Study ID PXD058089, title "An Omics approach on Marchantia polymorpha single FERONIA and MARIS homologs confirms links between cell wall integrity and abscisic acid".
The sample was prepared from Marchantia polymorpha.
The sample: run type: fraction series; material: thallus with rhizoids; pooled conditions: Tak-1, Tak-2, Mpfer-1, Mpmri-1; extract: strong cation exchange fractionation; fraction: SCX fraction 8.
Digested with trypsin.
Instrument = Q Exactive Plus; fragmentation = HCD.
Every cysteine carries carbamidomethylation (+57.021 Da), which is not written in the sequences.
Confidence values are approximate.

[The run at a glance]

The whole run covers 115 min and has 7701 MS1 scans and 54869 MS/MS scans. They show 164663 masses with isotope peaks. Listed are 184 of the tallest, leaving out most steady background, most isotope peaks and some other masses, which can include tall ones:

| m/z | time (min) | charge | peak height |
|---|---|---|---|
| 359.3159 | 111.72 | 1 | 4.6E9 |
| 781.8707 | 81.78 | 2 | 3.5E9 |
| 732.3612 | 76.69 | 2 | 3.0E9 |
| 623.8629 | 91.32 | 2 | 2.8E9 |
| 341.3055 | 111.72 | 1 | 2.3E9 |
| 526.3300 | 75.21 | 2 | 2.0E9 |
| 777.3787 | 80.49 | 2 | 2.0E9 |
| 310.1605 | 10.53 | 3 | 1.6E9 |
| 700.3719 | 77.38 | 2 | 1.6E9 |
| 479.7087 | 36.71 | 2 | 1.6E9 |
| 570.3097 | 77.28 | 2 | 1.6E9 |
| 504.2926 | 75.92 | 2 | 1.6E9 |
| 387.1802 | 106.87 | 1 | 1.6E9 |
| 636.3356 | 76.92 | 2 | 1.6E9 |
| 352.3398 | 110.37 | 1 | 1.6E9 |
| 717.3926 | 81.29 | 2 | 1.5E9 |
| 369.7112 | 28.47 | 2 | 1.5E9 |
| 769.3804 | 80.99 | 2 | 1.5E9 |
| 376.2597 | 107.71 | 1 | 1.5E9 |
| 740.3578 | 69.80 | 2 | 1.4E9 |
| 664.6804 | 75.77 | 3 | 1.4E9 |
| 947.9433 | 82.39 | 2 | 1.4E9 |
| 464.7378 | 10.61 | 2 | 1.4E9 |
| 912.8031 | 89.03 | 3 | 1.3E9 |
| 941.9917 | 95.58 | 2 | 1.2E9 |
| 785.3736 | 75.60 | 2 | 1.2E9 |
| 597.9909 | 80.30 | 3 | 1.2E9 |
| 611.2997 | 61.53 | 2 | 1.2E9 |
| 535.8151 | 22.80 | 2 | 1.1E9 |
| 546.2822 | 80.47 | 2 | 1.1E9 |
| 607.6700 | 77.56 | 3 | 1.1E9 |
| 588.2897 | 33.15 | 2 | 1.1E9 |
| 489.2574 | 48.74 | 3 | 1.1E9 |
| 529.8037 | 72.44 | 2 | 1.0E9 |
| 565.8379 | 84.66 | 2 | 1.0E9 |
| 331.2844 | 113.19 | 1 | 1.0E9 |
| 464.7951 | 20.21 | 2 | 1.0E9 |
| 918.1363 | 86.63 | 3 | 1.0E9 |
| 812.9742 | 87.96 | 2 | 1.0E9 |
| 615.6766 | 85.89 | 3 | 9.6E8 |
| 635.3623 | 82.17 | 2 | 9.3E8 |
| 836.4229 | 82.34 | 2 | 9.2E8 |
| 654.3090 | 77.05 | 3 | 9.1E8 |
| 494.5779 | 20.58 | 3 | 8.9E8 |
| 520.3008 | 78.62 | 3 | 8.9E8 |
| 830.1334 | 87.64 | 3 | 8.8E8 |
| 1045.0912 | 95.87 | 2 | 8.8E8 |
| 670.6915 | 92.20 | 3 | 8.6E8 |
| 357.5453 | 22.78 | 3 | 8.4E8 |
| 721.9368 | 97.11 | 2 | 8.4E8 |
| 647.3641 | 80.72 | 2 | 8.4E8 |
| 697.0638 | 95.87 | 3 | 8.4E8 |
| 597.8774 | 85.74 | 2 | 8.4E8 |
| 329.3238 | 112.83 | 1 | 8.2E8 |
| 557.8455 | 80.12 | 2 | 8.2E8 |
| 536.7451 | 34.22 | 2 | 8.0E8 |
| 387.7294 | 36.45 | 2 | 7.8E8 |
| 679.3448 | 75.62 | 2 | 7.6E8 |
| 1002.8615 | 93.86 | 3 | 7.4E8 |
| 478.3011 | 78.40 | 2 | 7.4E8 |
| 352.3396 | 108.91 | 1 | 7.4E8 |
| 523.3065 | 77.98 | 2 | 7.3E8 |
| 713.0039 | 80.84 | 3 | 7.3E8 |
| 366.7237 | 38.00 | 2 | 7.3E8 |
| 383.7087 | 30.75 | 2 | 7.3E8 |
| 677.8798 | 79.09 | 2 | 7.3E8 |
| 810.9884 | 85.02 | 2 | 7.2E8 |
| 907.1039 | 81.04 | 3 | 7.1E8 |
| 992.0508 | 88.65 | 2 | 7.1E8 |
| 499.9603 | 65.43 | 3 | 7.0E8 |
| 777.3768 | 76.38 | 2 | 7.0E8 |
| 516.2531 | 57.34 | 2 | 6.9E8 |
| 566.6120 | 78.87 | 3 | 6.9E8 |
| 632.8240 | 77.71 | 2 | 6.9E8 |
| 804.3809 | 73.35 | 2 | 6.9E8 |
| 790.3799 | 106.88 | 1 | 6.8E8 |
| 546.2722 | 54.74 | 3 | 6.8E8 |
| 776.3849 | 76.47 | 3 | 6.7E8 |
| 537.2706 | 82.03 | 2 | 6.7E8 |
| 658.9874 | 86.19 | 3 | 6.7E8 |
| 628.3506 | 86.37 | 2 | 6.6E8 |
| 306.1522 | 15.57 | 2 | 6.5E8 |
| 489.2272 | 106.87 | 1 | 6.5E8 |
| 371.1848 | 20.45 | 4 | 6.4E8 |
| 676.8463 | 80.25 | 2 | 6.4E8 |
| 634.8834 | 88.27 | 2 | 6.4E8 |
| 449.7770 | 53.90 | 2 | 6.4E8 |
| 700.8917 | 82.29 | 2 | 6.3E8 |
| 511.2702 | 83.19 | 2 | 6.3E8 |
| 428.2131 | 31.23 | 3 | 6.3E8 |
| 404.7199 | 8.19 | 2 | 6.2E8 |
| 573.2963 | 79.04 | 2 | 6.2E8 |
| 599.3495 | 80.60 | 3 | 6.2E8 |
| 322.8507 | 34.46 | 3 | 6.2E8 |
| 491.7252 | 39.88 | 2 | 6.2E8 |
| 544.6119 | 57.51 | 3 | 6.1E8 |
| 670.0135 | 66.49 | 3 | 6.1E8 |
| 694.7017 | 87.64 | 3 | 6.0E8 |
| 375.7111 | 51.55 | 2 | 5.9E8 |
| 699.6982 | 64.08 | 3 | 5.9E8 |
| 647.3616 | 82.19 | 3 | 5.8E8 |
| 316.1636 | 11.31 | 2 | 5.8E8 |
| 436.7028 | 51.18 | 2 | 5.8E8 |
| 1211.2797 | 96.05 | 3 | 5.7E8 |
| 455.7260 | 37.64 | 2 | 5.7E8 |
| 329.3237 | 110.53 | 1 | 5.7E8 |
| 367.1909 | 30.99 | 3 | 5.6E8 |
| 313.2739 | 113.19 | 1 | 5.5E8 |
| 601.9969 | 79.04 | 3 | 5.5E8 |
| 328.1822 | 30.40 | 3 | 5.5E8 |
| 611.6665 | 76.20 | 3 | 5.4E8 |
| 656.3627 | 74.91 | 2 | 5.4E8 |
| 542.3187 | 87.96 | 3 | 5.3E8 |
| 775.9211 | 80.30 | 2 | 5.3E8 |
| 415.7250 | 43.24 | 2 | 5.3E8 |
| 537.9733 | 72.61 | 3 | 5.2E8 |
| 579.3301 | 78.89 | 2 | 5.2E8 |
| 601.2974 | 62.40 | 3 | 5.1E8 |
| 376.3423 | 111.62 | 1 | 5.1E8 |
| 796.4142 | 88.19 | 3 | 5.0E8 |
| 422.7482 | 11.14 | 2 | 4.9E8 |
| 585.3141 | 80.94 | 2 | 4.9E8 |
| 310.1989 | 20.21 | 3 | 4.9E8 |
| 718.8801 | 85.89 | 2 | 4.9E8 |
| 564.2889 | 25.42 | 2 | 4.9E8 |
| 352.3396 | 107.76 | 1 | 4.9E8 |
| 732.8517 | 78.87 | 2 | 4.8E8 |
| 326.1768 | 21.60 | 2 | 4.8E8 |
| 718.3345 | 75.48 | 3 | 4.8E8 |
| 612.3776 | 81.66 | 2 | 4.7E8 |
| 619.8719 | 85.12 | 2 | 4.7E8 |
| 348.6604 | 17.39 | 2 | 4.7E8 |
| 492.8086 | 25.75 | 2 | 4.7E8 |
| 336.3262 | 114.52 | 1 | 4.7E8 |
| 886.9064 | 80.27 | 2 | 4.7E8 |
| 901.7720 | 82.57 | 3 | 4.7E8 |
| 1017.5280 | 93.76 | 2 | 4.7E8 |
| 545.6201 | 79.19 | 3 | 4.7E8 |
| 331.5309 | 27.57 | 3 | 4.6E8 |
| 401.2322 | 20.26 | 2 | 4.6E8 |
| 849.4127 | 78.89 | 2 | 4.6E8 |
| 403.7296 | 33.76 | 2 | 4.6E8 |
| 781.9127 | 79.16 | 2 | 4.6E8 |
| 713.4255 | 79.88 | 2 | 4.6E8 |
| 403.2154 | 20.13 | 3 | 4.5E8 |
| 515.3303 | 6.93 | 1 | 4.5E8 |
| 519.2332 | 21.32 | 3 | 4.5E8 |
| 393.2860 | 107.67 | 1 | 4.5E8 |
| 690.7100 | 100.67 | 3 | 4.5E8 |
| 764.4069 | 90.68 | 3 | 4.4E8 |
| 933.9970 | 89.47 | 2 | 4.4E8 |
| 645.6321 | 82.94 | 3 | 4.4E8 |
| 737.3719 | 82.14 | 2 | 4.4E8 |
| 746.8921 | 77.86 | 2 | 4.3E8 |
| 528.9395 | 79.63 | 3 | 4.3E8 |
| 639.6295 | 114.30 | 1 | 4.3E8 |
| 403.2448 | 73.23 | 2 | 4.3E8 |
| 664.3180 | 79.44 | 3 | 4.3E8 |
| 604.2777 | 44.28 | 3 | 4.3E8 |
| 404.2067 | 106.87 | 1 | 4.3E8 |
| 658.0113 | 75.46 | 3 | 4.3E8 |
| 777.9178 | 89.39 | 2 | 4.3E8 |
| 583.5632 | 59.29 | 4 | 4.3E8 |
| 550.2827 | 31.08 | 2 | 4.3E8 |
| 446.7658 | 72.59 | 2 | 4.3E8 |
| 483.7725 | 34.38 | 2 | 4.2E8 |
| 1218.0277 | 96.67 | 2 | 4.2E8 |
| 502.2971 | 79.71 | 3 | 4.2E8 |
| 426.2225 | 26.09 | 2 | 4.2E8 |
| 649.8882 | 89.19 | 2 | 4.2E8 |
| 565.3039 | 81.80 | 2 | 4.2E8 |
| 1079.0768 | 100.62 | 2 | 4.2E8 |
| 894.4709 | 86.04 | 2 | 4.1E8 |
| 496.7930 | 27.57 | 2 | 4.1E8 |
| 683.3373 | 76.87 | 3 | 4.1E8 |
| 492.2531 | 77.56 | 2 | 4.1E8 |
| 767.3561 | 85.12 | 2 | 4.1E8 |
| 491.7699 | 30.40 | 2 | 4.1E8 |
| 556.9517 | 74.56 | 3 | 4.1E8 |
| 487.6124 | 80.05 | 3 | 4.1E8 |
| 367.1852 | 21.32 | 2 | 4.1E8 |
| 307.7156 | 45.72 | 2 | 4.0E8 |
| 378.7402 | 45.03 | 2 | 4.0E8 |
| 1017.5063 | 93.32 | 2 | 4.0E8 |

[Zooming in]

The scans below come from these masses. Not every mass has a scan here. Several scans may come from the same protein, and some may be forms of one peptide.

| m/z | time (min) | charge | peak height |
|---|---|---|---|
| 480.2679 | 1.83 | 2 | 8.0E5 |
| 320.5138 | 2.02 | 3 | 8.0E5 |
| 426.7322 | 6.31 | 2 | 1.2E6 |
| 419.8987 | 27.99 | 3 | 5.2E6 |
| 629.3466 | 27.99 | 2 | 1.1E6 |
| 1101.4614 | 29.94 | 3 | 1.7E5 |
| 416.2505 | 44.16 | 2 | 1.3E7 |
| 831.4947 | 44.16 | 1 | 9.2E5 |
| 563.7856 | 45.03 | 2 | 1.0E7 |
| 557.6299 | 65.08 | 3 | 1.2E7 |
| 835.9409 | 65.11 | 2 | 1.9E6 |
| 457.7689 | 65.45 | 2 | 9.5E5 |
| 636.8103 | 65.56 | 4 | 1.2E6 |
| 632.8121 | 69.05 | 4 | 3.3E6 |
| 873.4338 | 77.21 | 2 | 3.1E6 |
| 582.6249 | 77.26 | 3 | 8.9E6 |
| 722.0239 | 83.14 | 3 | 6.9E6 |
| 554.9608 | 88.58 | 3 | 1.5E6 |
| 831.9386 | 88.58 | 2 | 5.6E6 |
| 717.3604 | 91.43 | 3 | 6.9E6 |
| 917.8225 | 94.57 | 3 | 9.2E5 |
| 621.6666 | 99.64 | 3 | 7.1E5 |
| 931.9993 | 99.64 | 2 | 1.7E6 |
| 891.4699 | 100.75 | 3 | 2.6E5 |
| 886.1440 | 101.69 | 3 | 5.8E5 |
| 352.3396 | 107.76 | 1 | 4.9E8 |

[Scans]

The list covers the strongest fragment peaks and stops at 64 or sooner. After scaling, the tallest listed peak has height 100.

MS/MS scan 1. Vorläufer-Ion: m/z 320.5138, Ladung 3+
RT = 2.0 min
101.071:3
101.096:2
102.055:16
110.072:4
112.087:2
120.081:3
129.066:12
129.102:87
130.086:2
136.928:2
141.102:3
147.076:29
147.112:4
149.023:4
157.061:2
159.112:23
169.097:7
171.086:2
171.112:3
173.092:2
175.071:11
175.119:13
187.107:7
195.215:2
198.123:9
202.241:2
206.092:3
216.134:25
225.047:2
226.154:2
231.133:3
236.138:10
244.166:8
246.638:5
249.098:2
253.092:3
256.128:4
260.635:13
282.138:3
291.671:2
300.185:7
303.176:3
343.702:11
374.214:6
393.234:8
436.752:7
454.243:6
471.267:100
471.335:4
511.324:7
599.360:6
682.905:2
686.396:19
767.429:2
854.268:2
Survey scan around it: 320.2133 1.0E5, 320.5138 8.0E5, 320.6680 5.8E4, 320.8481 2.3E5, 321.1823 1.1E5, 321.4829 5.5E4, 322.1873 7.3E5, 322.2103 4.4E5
Fragment assignments: 471.267: y4, 147.076: a2, 216.134: internal SK, 159.112: internal SV-CO, 686.396: y6, 175.119: y1, 343.702: y6++, 175.071: b2, 236.138: y4++, 198.123: internal SK-H2O, 393.234: y7++, 436.752: y8++, 187.107: internal SV, 300.185: y5++, 169.097: internal PA, 374.214: y3, 599.360: y5, 454.243: y4-NH3, 256.128: b3-H2O, 303.176: y2, 141.102: internal PA-CO, 101.071: Q immonium, 291.671: y5-NH3++, 112.087: R-NH3 immonium, 226.154: internal KP, 157.061: b2-H2O
Rank 1: SSVSKPAQR, 0.99
From: TOG domain-containing protein (Mp_6g12110, A0AAF6BR48)

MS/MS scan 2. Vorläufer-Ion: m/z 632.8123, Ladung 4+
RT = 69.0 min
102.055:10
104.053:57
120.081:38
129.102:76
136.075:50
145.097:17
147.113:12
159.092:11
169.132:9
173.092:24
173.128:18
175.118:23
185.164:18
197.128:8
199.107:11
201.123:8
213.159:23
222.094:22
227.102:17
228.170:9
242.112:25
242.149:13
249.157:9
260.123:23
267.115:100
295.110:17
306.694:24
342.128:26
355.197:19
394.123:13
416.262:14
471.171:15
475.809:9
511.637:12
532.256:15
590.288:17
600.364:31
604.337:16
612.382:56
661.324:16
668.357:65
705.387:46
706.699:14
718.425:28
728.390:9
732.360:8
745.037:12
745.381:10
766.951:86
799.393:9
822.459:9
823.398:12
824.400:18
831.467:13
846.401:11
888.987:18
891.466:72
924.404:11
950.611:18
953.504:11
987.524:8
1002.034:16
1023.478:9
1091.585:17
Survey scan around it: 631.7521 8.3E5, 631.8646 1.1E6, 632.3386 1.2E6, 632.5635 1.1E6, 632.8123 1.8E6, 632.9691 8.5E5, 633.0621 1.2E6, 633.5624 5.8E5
Fragment assignments: 267.115: a2, 766.951: y14++, 668.357: y18+++, 104.053: M immonium, 612.382: y6, 136.075: Y immonium, 718.425: y13++, 342.128: internal DPE, 306.694: y6++, 175.118: y1, 355.197: internal KEP, 888.987: y16++, 950.611: y9, 227.102: internal PE, 295.110: b2, 1002.034: y18++, 471.171: internal PEDE, 706.699: y19+++, 416.262: y4, 394.123: internal YDD, 242.149: internal VAA, 831.467: y15++, 511.637: y14+++, 745.037: y20+++, 953.504: y17++, 199.107: internal PE-CO, 102.055: E immonium, 475.809: y9++, 169.132: internal PV-CO, 822.459: y15-H2O++, 799.393: y21+++, 197.128: internal PV
Rank 1: MYDDPEDEPPMKEPLKPVAAVR via the M+1 peak, 0.99
From: TOG domain-containing protein (Mp_6g12110, A0AAF6BR48)

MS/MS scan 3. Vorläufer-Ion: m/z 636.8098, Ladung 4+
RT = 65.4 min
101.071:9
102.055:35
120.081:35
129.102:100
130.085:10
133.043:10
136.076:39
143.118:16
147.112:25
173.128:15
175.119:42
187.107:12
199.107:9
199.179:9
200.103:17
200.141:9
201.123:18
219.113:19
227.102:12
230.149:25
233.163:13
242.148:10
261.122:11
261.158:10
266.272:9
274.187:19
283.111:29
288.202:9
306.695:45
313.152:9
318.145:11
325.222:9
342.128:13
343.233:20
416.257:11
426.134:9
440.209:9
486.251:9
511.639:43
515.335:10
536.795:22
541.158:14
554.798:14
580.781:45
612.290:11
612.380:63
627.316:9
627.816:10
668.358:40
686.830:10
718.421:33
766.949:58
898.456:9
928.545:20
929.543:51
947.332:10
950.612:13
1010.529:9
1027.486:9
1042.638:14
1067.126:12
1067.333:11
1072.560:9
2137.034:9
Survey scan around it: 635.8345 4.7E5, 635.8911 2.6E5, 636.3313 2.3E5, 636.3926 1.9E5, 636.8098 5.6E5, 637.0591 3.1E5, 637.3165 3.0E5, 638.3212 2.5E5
Fragment assignments: 612.380: y6, 766.949: y14++, 306.695: y6++, 511.639: y14+++, 175.119: y1, 668.358: y18+++, 136.076: Y immonium, 102.055: E immonium, 718.421: y13++, 283.111: a2, 274.187: y2, 541.158: b4, 950.612: y9, 342.128: internal DPE, 416.257: y4, 242.148: internal VAA, 515.335: y5, 426.134: b3, 325.222: internal KPV
Rank 1: M[Oxidation]YDDPEDEPPMKEPLKPVAAVR via the M+1 peak, 0.90
From: TOG domain-containing protein (Mp_6g12110, A0AAF6BR48)

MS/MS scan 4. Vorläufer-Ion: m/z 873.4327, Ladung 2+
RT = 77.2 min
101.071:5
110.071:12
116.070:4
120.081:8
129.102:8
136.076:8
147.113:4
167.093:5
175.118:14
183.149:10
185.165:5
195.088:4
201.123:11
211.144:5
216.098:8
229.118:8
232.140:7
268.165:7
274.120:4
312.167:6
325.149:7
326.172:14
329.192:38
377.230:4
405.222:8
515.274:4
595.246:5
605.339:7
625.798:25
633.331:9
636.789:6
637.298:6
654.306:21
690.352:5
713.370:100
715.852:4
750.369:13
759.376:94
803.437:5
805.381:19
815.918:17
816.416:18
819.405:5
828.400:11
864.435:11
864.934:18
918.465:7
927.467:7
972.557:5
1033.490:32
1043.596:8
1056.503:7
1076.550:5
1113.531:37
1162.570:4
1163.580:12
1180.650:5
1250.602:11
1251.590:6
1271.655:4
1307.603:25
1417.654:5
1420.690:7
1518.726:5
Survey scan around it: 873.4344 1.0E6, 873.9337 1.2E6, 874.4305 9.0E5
Fragment assignments: 713.370: y6, 759.376: y14++, 329.192: y3, 1113.531: y10, 1033.490: b10, 625.798: y11++, 1307.603: y12, 654.306: y12++, 816.416: y15++ iso1, 864.934: precursor-H2O++ iso1, 815.918: y15++, 326.172: b3, 175.118: y1, 750.369: y14-H2O++, 110.071: H immonium, 864.435: precursor-H2O++, 828.400: y7, 201.123: a2, 1250.602: y11, 183.149: internal LP-CO, 633.331: b6, 229.118: b2, 405.222: internal PIGH, 605.339: a6, 927.467: y8, 1420.690: y13, 1056.503: y9, 268.165: internal PIG, 232.140: y2, 918.465: b9, 312.167: y3-NH3, 819.405: b8, 211.144: internal LP, 1417.654: b13, 167.093: internal GH-CO, 690.352: b7, 515.274: y4, 195.088: internal GH
Rank 1: DLPIGHGEVDPTWPGR, 0.99
From: TOG domain-containing protein (Mp_6g12110, A0AAF6BR48)

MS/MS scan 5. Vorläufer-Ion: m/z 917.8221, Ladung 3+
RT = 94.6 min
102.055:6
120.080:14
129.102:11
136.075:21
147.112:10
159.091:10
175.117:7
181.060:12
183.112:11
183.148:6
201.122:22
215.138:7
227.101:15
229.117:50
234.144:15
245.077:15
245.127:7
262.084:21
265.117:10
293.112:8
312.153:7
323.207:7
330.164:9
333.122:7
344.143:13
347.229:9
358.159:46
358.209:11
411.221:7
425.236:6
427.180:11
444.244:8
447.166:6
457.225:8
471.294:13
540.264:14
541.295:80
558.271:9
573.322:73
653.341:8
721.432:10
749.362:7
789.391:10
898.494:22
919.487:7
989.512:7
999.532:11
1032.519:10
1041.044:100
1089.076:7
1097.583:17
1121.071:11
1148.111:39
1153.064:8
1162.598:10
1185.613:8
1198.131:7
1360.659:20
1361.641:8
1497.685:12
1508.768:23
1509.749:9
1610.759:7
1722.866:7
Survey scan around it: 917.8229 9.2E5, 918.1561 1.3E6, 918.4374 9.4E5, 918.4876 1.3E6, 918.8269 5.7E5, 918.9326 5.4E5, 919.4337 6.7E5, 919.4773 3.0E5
Fragment assignments: 1041.044: y19++, 573.322: y5, 229.117: b2, 358.159: b3, 1148.111: y21++, 201.122: a2, 1360.659: y13, 1097.583: y20++, 227.101: internal PE, 245.077: internal DE, 234.144: y2, 120.080: F immonium, 540.264: b5-H2O, 344.143: internal DEV, 471.294: internal LPFL, 358.209: internal LPF, 129.102: y1-H2O, 147.112: y1, 1032.519: y19-NH3++, 789.391: y7, 721.432: internal PFLLLH, 330.164: a3, 347.229: y3, 558.271: b5, 457.225: b4, 653.341: b6-H2O, 749.362: y14++, 989.512: y9, 215.138: internal TL, 1089.076: y20-NH3++, 245.127: internal PF, 102.055: E immonium
Rank 1: LDEVTLPFLLLHGQADTVTDPEISK, 0.99
From: Serine aminopeptidase S33 domain-containing protein (AXG93_2091s1170, A0A176W6F0)

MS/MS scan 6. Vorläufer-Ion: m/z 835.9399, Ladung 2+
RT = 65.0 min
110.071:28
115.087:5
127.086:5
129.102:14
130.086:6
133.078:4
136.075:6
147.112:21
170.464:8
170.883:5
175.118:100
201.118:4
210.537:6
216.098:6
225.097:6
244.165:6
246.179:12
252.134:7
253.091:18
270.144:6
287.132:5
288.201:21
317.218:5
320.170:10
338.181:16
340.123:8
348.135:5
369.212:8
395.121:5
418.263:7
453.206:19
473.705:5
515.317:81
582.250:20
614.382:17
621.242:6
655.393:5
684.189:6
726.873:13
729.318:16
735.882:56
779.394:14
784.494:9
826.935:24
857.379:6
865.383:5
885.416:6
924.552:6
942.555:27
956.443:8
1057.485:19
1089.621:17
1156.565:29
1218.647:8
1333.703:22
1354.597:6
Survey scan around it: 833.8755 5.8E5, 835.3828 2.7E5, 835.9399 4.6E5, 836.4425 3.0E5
Fragment assignments: 515.317: y5, 735.882: y14++, 1156.565: b11, 110.071: H immonium, 942.555: y10, 826.935: precursor-H2O++, 1333.703: y13, 147.112: y1, 582.250: b5, 453.206: b4, 1057.485: b10, 253.091: internal HD, 1089.621: y11, 614.382: y6, 729.318: b6, 338.181: b3, 779.394: y15++, 129.102: y1-H2O, 726.873: y14-H2O++, 246.179: y2, 320.170: b3-H2O, 784.494: y8, 340.123: internal SHD, 369.212: internal VPTA, 252.134: internal PTA-H2O, 418.263: y4, 270.144: internal PTA, 130.086: y1-NH3, 225.097: internal SH, 924.552: y10-H2O, 317.218: y3
Rank 1: LSHDEFGTAVVPTAVK, 0.99
From: TOG domain-containing protein (Mp_6g12110, A0AAF6BR48)

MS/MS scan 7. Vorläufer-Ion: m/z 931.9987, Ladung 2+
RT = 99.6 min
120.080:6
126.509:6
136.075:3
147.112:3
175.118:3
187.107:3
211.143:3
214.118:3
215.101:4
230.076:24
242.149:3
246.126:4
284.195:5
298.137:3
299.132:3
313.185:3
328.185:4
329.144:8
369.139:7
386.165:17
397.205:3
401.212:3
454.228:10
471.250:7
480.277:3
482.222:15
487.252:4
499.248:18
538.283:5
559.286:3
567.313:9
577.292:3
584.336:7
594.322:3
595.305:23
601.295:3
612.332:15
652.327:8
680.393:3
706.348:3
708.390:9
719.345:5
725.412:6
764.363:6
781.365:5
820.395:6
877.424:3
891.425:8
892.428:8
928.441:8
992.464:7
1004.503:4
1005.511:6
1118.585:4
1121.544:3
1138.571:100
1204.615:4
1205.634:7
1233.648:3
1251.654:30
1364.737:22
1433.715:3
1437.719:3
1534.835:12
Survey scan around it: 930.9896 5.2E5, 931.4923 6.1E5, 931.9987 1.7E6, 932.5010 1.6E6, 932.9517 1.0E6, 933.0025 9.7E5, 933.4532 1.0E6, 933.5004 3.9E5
Fragment assignments: 1138.571: y9, 1251.654: y10, 230.076: b2, 595.305: b6-NH3, 1364.737: y11, 499.248: b5, 386.165: b4, 612.332: b6, 482.222: b5-NH3, 1534.835: y13, 708.390: b7-NH3, 928.441: y7, 652.327: y5, 329.144: b3, 369.139: b4-NH3, 471.250: a5, 584.336: a6, 725.412: b7, 120.080: F immonium, 781.365: y6, 538.283: y4, 284.195: internal GLL, 487.252: internal PIFE, 136.075: Y immonium, 1233.648: y10-H2O, 594.322: b6-H2O, 214.118: internal NV, 211.143: internal LP, 601.295: internal PIFEN, 1121.544: y9-NH3, 147.112: y1
Rank 1: DNVGLLLPIFENYLDK, 0.98
From: TOG domain-containing protein (Mp_6g12110, A0AAF6BR48)

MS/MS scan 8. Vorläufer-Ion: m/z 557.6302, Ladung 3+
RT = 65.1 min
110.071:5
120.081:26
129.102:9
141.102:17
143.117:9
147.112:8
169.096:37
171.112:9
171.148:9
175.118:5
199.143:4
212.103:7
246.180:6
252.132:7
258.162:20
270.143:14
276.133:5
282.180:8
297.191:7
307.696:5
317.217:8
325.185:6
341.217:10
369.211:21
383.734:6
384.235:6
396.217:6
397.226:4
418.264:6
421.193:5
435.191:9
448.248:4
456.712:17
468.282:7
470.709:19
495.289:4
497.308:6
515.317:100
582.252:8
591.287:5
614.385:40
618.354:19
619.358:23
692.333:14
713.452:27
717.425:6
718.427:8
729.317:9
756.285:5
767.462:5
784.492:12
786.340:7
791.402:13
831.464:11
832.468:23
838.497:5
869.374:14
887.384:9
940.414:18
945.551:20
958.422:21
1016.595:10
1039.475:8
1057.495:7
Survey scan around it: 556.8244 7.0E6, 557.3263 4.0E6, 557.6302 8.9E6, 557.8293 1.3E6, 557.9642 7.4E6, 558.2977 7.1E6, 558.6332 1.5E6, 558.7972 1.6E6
The same neutral mass as scan 6, at another charge and at about the same time. Shared peaks include scan 6's b10, y1, y2, y3, y4, y5, y6 and y8.
Fragment assignments: 515.317: y5, 614.385: y6, 713.452: y7, 120.081: F immonium, 369.211: internal VPTA, 958.422: b9, 258.162: y5++, 470.709: b9-H2O++, 940.414: b9-H2O, 270.143: internal PTA, 869.374: b8-H2O, 784.492: y8, 171.112: internal AV, 729.317: b6, 887.384: b8, 143.117: internal AV-CO, 171.148: internal VV-CO, 129.102: y1-H2O, 1039.475: b10-H2O, 147.112: y1, 582.252: b5, 317.217: y3, 786.340: b7, 1057.495: b10, 252.132: internal PTA-H2O, 418.264: y4, 246.180: y2, 384.235: y8-NH3++, 497.308: y5-H2O, 307.696: y6++, 110.071: H immonium, 767.462: y8-NH3, 199.143: internal VV
Rank 1: LSHDEFGTAVVPTAVK, 0.99
From: TOG domain-containing protein (Mp_6g12110, A0AAF6BR48)

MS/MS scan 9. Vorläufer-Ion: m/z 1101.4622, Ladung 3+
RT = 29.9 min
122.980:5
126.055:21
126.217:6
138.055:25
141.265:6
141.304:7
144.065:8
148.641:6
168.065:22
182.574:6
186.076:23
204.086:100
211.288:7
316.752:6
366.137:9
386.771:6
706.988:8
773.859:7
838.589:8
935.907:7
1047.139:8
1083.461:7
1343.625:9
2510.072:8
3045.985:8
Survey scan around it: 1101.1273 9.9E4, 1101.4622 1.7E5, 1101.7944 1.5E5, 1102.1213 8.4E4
Fragment assignments: no assignments
Rank 1: no peptide assigned

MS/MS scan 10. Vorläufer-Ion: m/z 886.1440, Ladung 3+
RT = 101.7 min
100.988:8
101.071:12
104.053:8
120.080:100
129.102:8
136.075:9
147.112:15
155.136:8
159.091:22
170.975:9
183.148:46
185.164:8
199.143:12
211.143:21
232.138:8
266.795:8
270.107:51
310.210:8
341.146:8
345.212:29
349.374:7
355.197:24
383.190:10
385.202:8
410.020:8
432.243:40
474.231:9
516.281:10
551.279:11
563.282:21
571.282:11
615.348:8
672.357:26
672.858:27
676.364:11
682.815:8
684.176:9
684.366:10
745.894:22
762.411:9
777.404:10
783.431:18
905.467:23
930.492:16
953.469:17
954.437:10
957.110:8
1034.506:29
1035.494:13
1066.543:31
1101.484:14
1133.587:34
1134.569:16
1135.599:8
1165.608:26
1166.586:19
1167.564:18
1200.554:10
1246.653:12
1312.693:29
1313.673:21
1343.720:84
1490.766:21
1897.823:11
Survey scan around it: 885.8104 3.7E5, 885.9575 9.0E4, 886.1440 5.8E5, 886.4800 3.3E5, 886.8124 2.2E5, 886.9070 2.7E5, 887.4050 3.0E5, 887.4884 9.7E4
Fragment assignments: 120.080: F immonium, 1343.720: y12, 270.107: b3, 183.148: internal PL-CO, 432.243: y4, 1133.587: y10, 1066.543: b11, 345.212: y3, 1034.506: y9, 1312.693: b13, 672.858: y12++ iso1, 1165.608: b12, 672.357: y12++, 355.197: a4, 905.467: y8, 745.894: y13++, 1490.766: y13, 211.143: internal PL, 563.282: y5, 953.469: b10, 147.112: y1, 1246.653: y11, 101.071: Q immonium, 676.364: y6, 571.282: internal PAPSFA, 551.279: b6, 777.404: y7, 383.190: b4, 516.281: internal PSFAL, 615.348: internal PSFALV, 104.053: M immonium, 129.102: y1-H2O, 310.210: internal PIV
Rank 1: DGPLPAPSFALVFPIVEQTLMSPTK via the M+1 peak, 0.99
From: TOG domain-containing protein (Mp_6g12110, A0AAF6BR48)

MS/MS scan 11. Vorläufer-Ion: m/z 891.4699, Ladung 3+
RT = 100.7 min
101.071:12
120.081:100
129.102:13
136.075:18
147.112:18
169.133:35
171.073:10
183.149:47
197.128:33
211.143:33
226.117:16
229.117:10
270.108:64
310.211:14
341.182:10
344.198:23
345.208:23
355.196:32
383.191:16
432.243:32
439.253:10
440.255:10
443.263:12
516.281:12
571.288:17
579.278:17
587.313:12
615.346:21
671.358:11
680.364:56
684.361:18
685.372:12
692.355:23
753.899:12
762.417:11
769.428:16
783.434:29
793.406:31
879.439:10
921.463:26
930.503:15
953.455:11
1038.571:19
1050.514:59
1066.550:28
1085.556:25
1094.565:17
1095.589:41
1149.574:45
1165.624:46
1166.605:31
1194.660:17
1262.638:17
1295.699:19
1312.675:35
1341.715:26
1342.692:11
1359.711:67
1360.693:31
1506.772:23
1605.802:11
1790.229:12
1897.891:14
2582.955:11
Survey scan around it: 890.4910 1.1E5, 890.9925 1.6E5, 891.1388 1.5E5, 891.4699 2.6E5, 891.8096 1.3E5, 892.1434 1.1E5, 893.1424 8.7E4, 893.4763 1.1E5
Fragment assignments: 120.081: F immonium, 1359.711: y12, 270.108: b3, 1050.514: y9, 680.364: y12++, 183.149: internal PL-CO, 1165.624: b12, 1149.574: y10, 1312.675: b13, 211.143: internal PL, 432.243: y4, 355.196: a4, 793.406: y7, 1066.550: b11, 1341.715: y12-H2O, 921.463: y8, 692.355: y6, 1506.772: y13, 344.198: internal VFP, 345.208: y3, 615.346: internal PSFALV, 147.112: y1, 1262.638: y11, 579.278: y5, 571.288: internal PAPSFA, 383.191: b4, 310.211: internal PIV, 129.102: y1-H2O, 516.281: internal PSFAL, 101.071: Q immonium, 753.899: y13++, 671.358: y12-H2O++, 953.455: b10, 1342.692: y12-NH3, 439.253: internal PIVE, 229.117: internal VE
Rank 1: DGPLPAPSFALVFPIVEQTLM[Oxidation]SPTK via the M+1 peak, 0.90
From: TOG domain-containing protein (Mp_6g12110, A0AAF6BR48)

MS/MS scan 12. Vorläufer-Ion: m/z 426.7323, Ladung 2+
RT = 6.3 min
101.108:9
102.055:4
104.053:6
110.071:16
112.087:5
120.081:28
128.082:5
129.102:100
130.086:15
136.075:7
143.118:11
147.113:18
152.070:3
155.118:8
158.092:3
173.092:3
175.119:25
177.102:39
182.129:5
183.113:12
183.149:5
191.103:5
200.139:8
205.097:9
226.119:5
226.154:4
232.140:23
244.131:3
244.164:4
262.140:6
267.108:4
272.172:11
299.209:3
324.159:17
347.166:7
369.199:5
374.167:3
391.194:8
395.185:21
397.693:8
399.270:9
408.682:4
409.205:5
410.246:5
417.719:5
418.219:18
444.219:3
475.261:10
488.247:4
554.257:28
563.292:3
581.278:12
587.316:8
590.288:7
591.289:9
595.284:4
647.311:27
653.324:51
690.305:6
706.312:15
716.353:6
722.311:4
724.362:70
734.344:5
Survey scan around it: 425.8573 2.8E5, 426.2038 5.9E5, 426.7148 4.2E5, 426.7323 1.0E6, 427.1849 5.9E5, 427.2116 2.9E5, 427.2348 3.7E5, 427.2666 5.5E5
Fragment assignments: 724.362: y6, 653.324: y5, 554.257: y4, 175.119: y1, 418.219: precursor-NH3++, 183.113: b2-NH3, 101.108: a1, 200.139: b2, 391.194: y3, 136.075: Y immonium, 112.087: R-NH3 immonium, 182.129: b2-H2O, 102.055: E immonium, 374.167: y3-NH3, 158.092: y1-NH3, 299.209: b3
Rank 1: KAVYSER, 0.99
From: TOG domain-containing protein (Mp_6g12110, A0AAF6BR48)

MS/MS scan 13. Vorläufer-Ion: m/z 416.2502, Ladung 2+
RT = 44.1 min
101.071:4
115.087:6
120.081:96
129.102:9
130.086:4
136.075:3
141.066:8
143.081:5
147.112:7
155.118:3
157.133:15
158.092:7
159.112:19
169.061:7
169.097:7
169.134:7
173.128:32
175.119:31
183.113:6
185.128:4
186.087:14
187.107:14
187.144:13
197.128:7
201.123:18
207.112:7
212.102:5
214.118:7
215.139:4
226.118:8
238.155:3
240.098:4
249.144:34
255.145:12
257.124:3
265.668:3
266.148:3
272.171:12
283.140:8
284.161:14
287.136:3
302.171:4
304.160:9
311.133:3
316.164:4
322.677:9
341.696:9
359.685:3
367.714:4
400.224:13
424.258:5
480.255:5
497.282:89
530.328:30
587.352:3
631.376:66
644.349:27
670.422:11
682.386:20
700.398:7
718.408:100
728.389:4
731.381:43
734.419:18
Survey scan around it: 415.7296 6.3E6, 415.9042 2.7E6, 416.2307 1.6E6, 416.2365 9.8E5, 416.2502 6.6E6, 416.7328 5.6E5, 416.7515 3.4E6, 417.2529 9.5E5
Fragment assignments: 718.408: y6, 631.376: y5, 173.128: a2, 175.119: y1, 530.328: y4, 201.123: b2, 284.161: b3-H2O, 304.160: y2, 700.398: y6-H2O, 158.092: y1-NH3, 183.113: b2-H2O, 302.171: b3, 265.668: y4++, 287.136: y2-NH3
Rank 1: ISTILER, 0.98
From: TOG domain-containing protein (Mp_6g12110, A0AAF6BR48)

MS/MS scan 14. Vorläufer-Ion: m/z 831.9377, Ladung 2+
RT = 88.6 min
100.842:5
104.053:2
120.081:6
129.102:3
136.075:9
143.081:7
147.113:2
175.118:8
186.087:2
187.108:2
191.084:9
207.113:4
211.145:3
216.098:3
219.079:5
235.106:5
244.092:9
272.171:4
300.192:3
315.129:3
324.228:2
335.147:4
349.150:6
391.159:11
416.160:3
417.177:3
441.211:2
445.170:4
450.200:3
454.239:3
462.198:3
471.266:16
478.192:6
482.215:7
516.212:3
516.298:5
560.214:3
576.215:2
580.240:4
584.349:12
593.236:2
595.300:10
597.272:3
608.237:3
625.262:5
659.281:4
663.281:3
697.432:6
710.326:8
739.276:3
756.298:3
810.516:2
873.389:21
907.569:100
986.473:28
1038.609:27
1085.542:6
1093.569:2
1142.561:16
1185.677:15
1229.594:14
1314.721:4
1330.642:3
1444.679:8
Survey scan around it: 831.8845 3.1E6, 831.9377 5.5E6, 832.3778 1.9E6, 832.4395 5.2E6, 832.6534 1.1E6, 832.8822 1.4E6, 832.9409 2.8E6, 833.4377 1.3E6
Fragment assignments: 907.569: y8, 1038.609: y9, 471.266: y4, 1185.677: y10, 584.349: y5, 391.159: internal NEF, 136.075: Y immonium, 244.092: internal NE, 175.118: y1, 478.192: b4, 120.081: F immonium, 349.150: b3, 697.432: y6, 235.106: b2, 625.262: b5, 207.113: a2, 1314.721: y11, 216.098: internal NE-CO, 462.198: internal ANEF, 211.145: internal PI, 315.129: internal ANE, 739.276: b6-NH3, 756.298: b6, 608.237: b5-NH3, 454.239: y4-NH3, 324.228: internal PII, 104.053: M immonium, 810.516: y7, 186.087: internal AN
Rank 1: YANEFMPIILPQAR, 0.99
From: TOG domain-containing protein (Mp_6g12110, A0AAF6BR48)
Likely also present: SMGGTSGVIYDIFCR [z=2] - 219.079: b2, 335.147: y2, 482.215: y3, 595.300: y4, 710.326: y5, 873.389: y6, 986.473: y7, 1085.542: y8, 1142.561: y9, 1229.594: y10, 1330.642: y11, 1444.679: y13

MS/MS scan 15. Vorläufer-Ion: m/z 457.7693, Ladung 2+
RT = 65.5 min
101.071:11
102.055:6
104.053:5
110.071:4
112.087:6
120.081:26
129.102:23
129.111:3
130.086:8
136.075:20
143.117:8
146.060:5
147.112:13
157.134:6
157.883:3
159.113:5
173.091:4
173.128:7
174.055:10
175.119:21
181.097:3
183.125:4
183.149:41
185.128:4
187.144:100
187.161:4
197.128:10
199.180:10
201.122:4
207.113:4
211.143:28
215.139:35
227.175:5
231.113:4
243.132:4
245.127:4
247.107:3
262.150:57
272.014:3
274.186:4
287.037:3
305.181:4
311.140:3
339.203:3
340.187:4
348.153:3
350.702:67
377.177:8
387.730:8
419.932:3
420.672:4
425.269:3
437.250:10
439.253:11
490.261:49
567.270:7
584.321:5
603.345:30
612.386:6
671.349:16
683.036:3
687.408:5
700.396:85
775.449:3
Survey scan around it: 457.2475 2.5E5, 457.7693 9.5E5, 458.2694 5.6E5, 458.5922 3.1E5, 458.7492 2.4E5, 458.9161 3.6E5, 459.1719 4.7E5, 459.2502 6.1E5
Fragment assignments: 187.144: a2, 700.396: y6, 350.702: y6++, 262.150: y2, 490.261: y4, 183.149: internal LP-CO, 215.139: b2, 603.345: y5, 211.143: internal LP, 175.119: y1, 439.253: internal PLLD, 199.180: internal LL-CO, 197.128: b2-H2O, 377.177: y3, 112.087: R-NH3 immonium, 227.175: internal LL, 245.127: y2-NH3
Rank 1: TLPLLDSR, 0.99
From: TOG domain-containing protein (Mp_6g12110, A0AAF6BR48)

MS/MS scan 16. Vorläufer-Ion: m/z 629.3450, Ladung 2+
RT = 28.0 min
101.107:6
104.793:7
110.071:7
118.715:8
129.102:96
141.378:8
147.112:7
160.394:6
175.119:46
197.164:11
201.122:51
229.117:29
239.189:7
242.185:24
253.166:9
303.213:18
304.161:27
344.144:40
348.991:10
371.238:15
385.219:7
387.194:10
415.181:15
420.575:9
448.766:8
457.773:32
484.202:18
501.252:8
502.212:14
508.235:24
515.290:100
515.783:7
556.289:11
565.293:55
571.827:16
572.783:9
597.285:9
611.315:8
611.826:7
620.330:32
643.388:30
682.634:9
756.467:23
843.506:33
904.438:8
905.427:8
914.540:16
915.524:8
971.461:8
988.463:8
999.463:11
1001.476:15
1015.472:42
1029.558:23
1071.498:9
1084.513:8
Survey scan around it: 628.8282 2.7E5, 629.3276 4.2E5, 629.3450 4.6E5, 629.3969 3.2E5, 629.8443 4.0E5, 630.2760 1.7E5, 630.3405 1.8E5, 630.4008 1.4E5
Fragment assignments: 515.290: y4, 129.102: y1-H2O, 201.122: a2, 344.144: b3, 843.506: y7, 457.773: y8++, 620.330: precursor-H2O++, 643.388: y5, 229.117: b2, 242.185: internal IK, 756.467: y6, 1029.558: y9, 484.202: b5-H2O, 303.213: y2, 571.827: y10++, 914.540: y8, 415.181: b4, 502.212: b5, 556.289: b10++, 597.285: b6-H2O, 448.766: y8-H2O++, 147.112: y1, 101.107: K immonium
Rank 1: DLDASIKPDRK, 0.99
From: TOG domain-containing protein (Mp_6g12110, A0AAF6BR48)

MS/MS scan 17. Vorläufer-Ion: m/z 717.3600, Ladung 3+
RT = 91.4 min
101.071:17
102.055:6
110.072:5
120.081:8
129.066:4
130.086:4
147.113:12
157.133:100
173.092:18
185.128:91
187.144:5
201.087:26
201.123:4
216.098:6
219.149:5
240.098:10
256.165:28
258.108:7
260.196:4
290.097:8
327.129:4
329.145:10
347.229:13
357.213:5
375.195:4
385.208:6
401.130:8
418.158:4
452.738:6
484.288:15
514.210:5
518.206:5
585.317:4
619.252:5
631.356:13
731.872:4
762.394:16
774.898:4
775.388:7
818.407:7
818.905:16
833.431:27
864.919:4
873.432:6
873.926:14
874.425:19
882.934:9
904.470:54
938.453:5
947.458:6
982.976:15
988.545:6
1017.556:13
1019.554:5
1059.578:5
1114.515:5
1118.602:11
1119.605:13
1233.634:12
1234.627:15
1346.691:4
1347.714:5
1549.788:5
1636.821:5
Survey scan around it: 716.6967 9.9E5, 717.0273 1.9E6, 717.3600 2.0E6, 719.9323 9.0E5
Fragment assignments: 157.133: a2, 185.128: b2, 904.470: y8, 256.165: b3, 833.431: y7, 201.087: internal AE, 874.425: y16-H2O++ iso1, 173.092: internal AE-CO, 818.905: y15++ iso1, 762.394: y6, 982.976: y18++, 1234.627: y11 iso1, 484.288: y4, 873.926: y16-H2O++, 631.356: y5, 1119.605: y10 iso1, 1017.556: y9, 347.229: y3, 1233.634: y11, 147.113: y1, 1118.602: y10, 882.934: y16++, 290.097: internal SSD, 120.081: F immonium, 818.407: y15++, 385.208: b4, 102.055: E immonium, 452.738: y8++, 947.458: y17++, 938.453: y17-H2O++, 110.072: H immonium, 357.213: a4, 201.123: internal SI, 774.898: y14++, 260.196: y2, 130.086: y1-NH3
Rank 1: ALAEQ[Deamidated]SSDLDTIAAMFHSIK via the M+1 peak, 0.55 / ALAEQSSDLDTIAAMFHSIK via the M+2 peak, 0.35
The extra dalton could be deamidation or an isotope peak.
From: TOG domain-containing protein (Mp_6g12110, A0AAF6BR48)

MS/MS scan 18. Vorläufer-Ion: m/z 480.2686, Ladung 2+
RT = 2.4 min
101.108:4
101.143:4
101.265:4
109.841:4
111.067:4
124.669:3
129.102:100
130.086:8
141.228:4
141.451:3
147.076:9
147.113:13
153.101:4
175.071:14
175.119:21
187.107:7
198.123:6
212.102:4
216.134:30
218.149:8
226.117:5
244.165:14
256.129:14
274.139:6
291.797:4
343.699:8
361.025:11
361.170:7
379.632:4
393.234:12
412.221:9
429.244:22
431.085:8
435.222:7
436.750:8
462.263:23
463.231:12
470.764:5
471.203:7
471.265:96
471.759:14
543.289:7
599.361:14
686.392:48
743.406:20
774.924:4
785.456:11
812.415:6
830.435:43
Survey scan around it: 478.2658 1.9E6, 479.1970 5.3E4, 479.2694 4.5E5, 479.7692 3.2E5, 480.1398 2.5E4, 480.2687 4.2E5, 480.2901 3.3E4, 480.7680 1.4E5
The same neutral mass as scan 1, in a different charge state and at about the same time. Shared peaks include that scan's b2, y1, y4, y5, y6, y6++, y7++ and y8++.
Fragment assignments: 471.265: y4, 686.392: y6, 216.134: internal SK, 175.119: y1, 256.129: b3-H2O, 599.361: y5, 175.071: b2, 393.234: y7++, 785.456: y7, 147.076: a2, 436.750: y8++, 343.699: y6++, 361.170: b4, 187.107: internal SV, 274.139: b3, 198.123: internal SK-H2O, 101.108: K immonium
Rank 1: SSVSKPAQR, 0.99
From: TOG domain-containing protein (Mp_6g12110, A0AAF6BR48)

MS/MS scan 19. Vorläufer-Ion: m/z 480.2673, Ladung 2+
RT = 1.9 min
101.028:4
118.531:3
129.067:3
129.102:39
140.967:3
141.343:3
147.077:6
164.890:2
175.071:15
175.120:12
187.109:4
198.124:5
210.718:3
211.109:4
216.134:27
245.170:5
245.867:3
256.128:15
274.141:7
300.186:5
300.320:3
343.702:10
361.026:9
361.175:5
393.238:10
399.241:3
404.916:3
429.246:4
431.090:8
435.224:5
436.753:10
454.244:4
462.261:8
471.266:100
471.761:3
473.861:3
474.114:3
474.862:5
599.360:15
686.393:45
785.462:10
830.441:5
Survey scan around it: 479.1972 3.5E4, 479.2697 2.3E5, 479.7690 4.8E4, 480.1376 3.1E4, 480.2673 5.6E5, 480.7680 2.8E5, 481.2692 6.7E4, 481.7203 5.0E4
The same neutral mass as scan 1, in a different charge state and at about the same time. Recurring here: that scan's y1, y4, y5, y5++, y6, y6++, y7++ and y8++.
Fragment assignments: 471.266: y4, 686.393: y6, 216.134: internal SK, 256.128: b3-H2O, 175.071: b2, 599.360: y5, 175.120: y1, 393.238: y7++, 343.702: y6++, 436.753: y8++, 785.462: y7, 274.141: b3, 147.077: a2, 198.124: internal SK-H2O, 300.186: y5++, 361.175: b4, 454.244: y4-NH3, 187.109: internal SV, 471.761: precursor-NH3++
Rank 1: SSVSKPAQR, 0.99
From: TOG domain-containing protein (Mp_6g12110, A0AAF6BR48)

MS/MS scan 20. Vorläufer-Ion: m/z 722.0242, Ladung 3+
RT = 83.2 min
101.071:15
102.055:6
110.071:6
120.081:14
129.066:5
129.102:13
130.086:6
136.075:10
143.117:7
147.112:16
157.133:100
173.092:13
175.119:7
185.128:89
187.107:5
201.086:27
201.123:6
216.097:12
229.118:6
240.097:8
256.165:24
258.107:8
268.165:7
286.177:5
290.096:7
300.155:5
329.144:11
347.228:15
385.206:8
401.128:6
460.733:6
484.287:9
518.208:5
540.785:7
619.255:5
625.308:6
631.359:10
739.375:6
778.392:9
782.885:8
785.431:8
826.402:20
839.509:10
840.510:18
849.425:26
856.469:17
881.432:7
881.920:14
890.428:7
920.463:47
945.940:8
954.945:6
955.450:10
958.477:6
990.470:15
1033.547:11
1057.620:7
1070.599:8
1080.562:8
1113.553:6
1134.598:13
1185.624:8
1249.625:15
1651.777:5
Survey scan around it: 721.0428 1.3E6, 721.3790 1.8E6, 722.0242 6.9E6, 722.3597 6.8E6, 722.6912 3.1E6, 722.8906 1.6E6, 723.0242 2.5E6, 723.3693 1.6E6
Fragment assignments: 157.133: a2, 185.128: b2, 920.463: y8, 201.086: internal AE, 849.425: y7, 256.165: b3, 826.402: y15++, 856.469: y8-CH4SO, 147.112: y1, 990.470: y18++, 1249.625: y11, 101.071: Q immonium, 347.228: y3, 120.081: F immonium, 881.920: y16-NH3++, 173.092: internal AE-CO, 129.102: y1-H2O, 1134.598: y10, 216.097: internal QS, 1033.547: y9, 329.144: internal AEQ, 955.450: y17++ iso1, 631.359: y5, 778.392: y6, 484.287: y4, 258.107: internal EQ, 240.097: internal EQ-H2O, 1185.624: y11-CH4SO, 385.206: b4, 1070.599: y10-CH4SO, 785.431: y7-CH4SO, 782.885: y14++, 945.940: y17-H2O++, 890.428: y16++, 268.165: internal TIA-H2O, 290.096: internal SSD, 881.432: y16-H2O++, 201.123: internal SI, 954.945: y17++, 110.071: H immonium, 625.308: y11++, 130.086: y1-NH3, 460.733: y8++, 102.055: E immonium, 958.477: y18-CH4SO++, 229.118: internal DL, 739.375: y13++, 286.177: internal TIA
Rank 1: ALAEQSSDLDTIAAM[Oxidation]FHSIK, 0.99
From: TOG domain-containing protein (Mp_6g12110, A0AAF6BR48)

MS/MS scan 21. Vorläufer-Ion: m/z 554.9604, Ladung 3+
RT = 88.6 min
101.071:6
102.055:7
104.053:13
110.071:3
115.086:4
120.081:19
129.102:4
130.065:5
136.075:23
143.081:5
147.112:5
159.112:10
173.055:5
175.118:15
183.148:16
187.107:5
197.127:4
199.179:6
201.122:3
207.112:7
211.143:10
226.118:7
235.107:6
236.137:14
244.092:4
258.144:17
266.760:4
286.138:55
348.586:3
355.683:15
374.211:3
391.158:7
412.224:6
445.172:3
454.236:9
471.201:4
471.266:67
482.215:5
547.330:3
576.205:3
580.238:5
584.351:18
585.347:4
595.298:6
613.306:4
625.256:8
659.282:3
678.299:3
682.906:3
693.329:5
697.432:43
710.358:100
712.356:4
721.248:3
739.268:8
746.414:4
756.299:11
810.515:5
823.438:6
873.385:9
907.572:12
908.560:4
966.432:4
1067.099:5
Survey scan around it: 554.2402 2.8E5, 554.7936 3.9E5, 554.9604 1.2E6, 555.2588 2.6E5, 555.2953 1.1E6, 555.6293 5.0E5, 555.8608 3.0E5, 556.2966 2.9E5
Same neutral mass as scan 14, in a different charge state and at about the same time. Recurring here: scan 14's b5, b6, y1, y4, y5, y6, y7 and y8.
Fragment assignments: 471.266: y4, 697.432: y6, 136.075: Y immonium, 120.081: F immonium, 584.351: y5, 183.148: internal PI-CO, 175.118: y1, 236.137: y4++, 104.053: M immonium, 907.572: y8, 756.299: b6, 211.143: internal PI, 454.236: y4-NH3, 739.268: b6-NH3, 625.256: b5, 226.118: internal PQ, 391.158: internal NEF, 102.055: E immonium, 207.112: a2, 101.071: Q immonium, 235.107: b2, 810.515: y7, 244.092: internal NE, 966.432: b8, 374.211: y3
Rank 1: YANEFMPIILPQAR, 0.99
From: TOG domain-containing protein (Mp_6g12110, A0AAF6BR48)

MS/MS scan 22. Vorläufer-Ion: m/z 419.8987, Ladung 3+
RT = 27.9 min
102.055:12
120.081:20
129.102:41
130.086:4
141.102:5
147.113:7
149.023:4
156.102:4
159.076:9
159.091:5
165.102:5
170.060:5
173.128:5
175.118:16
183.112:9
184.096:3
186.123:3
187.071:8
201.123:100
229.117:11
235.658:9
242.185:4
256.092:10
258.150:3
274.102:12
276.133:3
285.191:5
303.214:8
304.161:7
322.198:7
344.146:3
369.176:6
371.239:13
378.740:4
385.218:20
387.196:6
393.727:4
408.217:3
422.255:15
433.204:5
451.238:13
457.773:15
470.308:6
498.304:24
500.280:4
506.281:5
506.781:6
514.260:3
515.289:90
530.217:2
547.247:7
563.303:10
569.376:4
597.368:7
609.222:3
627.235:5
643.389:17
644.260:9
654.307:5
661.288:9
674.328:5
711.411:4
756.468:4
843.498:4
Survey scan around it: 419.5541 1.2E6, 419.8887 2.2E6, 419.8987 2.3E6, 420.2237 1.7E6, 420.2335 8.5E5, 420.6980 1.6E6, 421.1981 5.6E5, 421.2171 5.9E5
Same neutral mass as scan 16, in a different charge state and at about the same time. Shared peaks include scan 16's b3, y1, y2, y4, y5, y6, y7 and y8++.
Fragment assignments: 201.123: a2, 515.289: y4, 129.102: y1-H2O, 643.389: y5, 422.255: y7++, 457.773: y8++, 274.102: internal DAS, 229.117: b2, 256.092: internal DAS-H2O, 159.076: internal AS, 303.214: y2, 187.071: internal DA, 147.113: y1, 322.198: y5++, 506.781: y9-H2O++ iso1, 506.281: y9-H2O++, 843.498: y7, 130.086: y1-NH3, 756.468: y6, 378.740: y6++, 242.185: internal IK, 344.146: b3, 258.150: y4++
Rank 1: DLDASIKPDRK, 0.99
From: TOG domain-containing protein (Mp_6g12110, A0AAF6BR48)
Likely also present: LRDIVNNEER [z=3] - 175.118: y1, 304.161: y2, 385.218: b3, 433.204: y3, 498.304: b4, 547.247: y4, 597.368: b5, 661.288: y5, 711.411: b6

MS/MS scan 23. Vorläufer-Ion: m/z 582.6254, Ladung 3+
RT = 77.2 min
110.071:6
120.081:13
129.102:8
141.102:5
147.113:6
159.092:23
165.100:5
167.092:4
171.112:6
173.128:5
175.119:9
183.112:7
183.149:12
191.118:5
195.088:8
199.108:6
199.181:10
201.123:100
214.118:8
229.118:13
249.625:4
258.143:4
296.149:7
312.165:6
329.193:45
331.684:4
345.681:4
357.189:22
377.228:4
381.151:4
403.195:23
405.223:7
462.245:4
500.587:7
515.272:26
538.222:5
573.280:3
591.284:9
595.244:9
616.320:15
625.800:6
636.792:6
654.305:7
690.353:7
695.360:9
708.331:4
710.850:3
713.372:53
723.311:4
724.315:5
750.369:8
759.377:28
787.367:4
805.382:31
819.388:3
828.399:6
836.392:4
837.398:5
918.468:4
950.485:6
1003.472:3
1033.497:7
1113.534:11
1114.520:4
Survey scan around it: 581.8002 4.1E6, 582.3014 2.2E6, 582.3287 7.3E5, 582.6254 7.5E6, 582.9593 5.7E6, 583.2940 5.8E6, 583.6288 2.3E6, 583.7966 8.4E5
The same neutral mass as scan 4, at another charge and at about the same time. Recurring here: scan 4's y3, y4, y6, y7, y10, y11++, y12++ and y14++.
Fragment assignments: 201.123: a2, 713.372: y6, 329.193: y3, 759.377: y14++, 515.272: y4, 159.092: W immonium, 357.189: y6++, 616.320: y5, 229.118: b2, 1113.534: y10, 695.360: y6-H2O, 175.119: y1, 591.284: internal PIGHGE, 750.369: y14-H2O++, 195.088: internal GH, 654.305: y12++, 405.223: internal PIGH, 1033.497: b10, 690.353: b7, 171.112: internal IG, 110.071: H immonium, 625.800: y11++, 199.108: internal PT, 828.399: y7, 312.165: y3-NH3, 165.100: y3++, 381.151: internal GHGE, 167.092: internal GH-CO, 462.245: internal PIGHG, 258.143: y4++, 345.681: b7++, 918.468: b9, 249.625: y4-NH3++, 710.850: y13++
Rank 1: DLPIGHGEVDPTWPGR, 0.99
From: TOG domain-containing protein (Mp_6g12110, A0AAF6BR48)

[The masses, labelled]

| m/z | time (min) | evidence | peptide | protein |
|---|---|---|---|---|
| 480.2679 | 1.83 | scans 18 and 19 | SSVSKPAQR | TOG domain-containing protein (A0AAF6BR48) |
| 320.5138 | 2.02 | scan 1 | SSVSKPAQR | TOG domain-containing protein (A0AAF6BR48) |
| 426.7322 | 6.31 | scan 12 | KAVYSER | TOG domain-containing protein (A0AAF6BR48) |
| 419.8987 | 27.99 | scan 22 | DLDASIKPDRK | TOG domain-containing protein (A0AAF6BR48) |
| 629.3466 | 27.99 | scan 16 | DLDASIKPDRK | TOG domain-containing protein (A0AAF6BR48) |
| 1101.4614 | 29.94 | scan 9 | unknown | - |
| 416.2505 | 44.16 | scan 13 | ISTILER | TOG domain-containing protein (A0AAF6BR48) |
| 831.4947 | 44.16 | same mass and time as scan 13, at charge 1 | ISTILER | TOG domain-containing protein (A0AAF6BR48) |
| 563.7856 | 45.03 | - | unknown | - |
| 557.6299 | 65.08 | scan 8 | LSHDEFGTAVVPTAVK | TOG domain-containing protein (A0AAF6BR48) |
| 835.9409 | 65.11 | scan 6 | LSHDEFGTAVVPTAVK | TOG domain-containing protein (A0AAF6BR48) |
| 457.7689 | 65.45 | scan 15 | TLPLLDSR | TOG domain-containing protein (A0AAF6BR48) |
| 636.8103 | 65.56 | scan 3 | M[Oxidation]YDDPEDEPPMKEPLKPVAAVR via the M+1 peak | TOG domain-containing protein (A0AAF6BR48) |
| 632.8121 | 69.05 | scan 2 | MYDDPEDEPPMKEPLKPVAAVR via the M+1 peak | TOG domain-containing protein (A0AAF6BR48) |
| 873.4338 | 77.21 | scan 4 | DLPIGHGEVDPTWPGR | TOG domain-containing protein (A0AAF6BR48) |
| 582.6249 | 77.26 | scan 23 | DLPIGHGEVDPTWPGR | TOG domain-containing protein (A0AAF6BR48) |
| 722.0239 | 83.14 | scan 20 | ALAEQSSDLDTIAAM[Oxidation]FHSIK | TOG domain-containing protein (A0AAF6BR48) |
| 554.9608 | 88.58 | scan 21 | YANEFMPIILPQAR | TOG domain-containing protein (A0AAF6BR48) |
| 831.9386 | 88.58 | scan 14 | YANEFMPIILPQAR | TOG domain-containing protein (A0AAF6BR48) |
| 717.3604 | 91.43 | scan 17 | ALAEQ[Deamidated]SSDLDTIAAMFHSIK via the M+1 peak (uncertain) | TOG domain-containing protein (A0AAF6BR48) |
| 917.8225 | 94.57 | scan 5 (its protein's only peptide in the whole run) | LDEVTLPFLLLHGQADTVTDPEISK | Serine aminopeptidase S33 domain-containing protein (A0A176W6F0) (rests on one peptide) |
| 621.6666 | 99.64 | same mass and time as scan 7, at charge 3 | DNVGLLLPIFENYLDK | TOG domain-containing protein (A0AAF6BR48) |
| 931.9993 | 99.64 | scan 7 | DNVGLLLPIFENYLDK | TOG domain-containing protein (A0AAF6BR48) |
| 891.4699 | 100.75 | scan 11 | DGPLPAPSFALVFPIVEQTLM[Oxidation]SPTK via the M+1 peak | TOG domain-containing protein (A0AAF6BR48) |
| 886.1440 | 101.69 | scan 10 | DGPLPAPSFALVFPIVEQTLMSPTK via the M+1 peak | TOG domain-containing protein (A0AAF6BR48) |
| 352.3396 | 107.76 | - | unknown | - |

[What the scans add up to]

- Scans 1, 2, 3, 4, 6, 7, 8, 10, 11, 12, 13, 14, 15, 16, 17, 18, 19, 20, 21, 22 and 23: 12 peptides of TOG domain-containing protein (Mp_6g12110, A0AAF6BR48). These scans cover residues 242-257, 284-297, 313-332, 461-469, 792-813, 899-906, 951-961, 980-1004, 1096-1102, 1185-1200, 1256-1271 and 1304-1310 of its 2631 residues.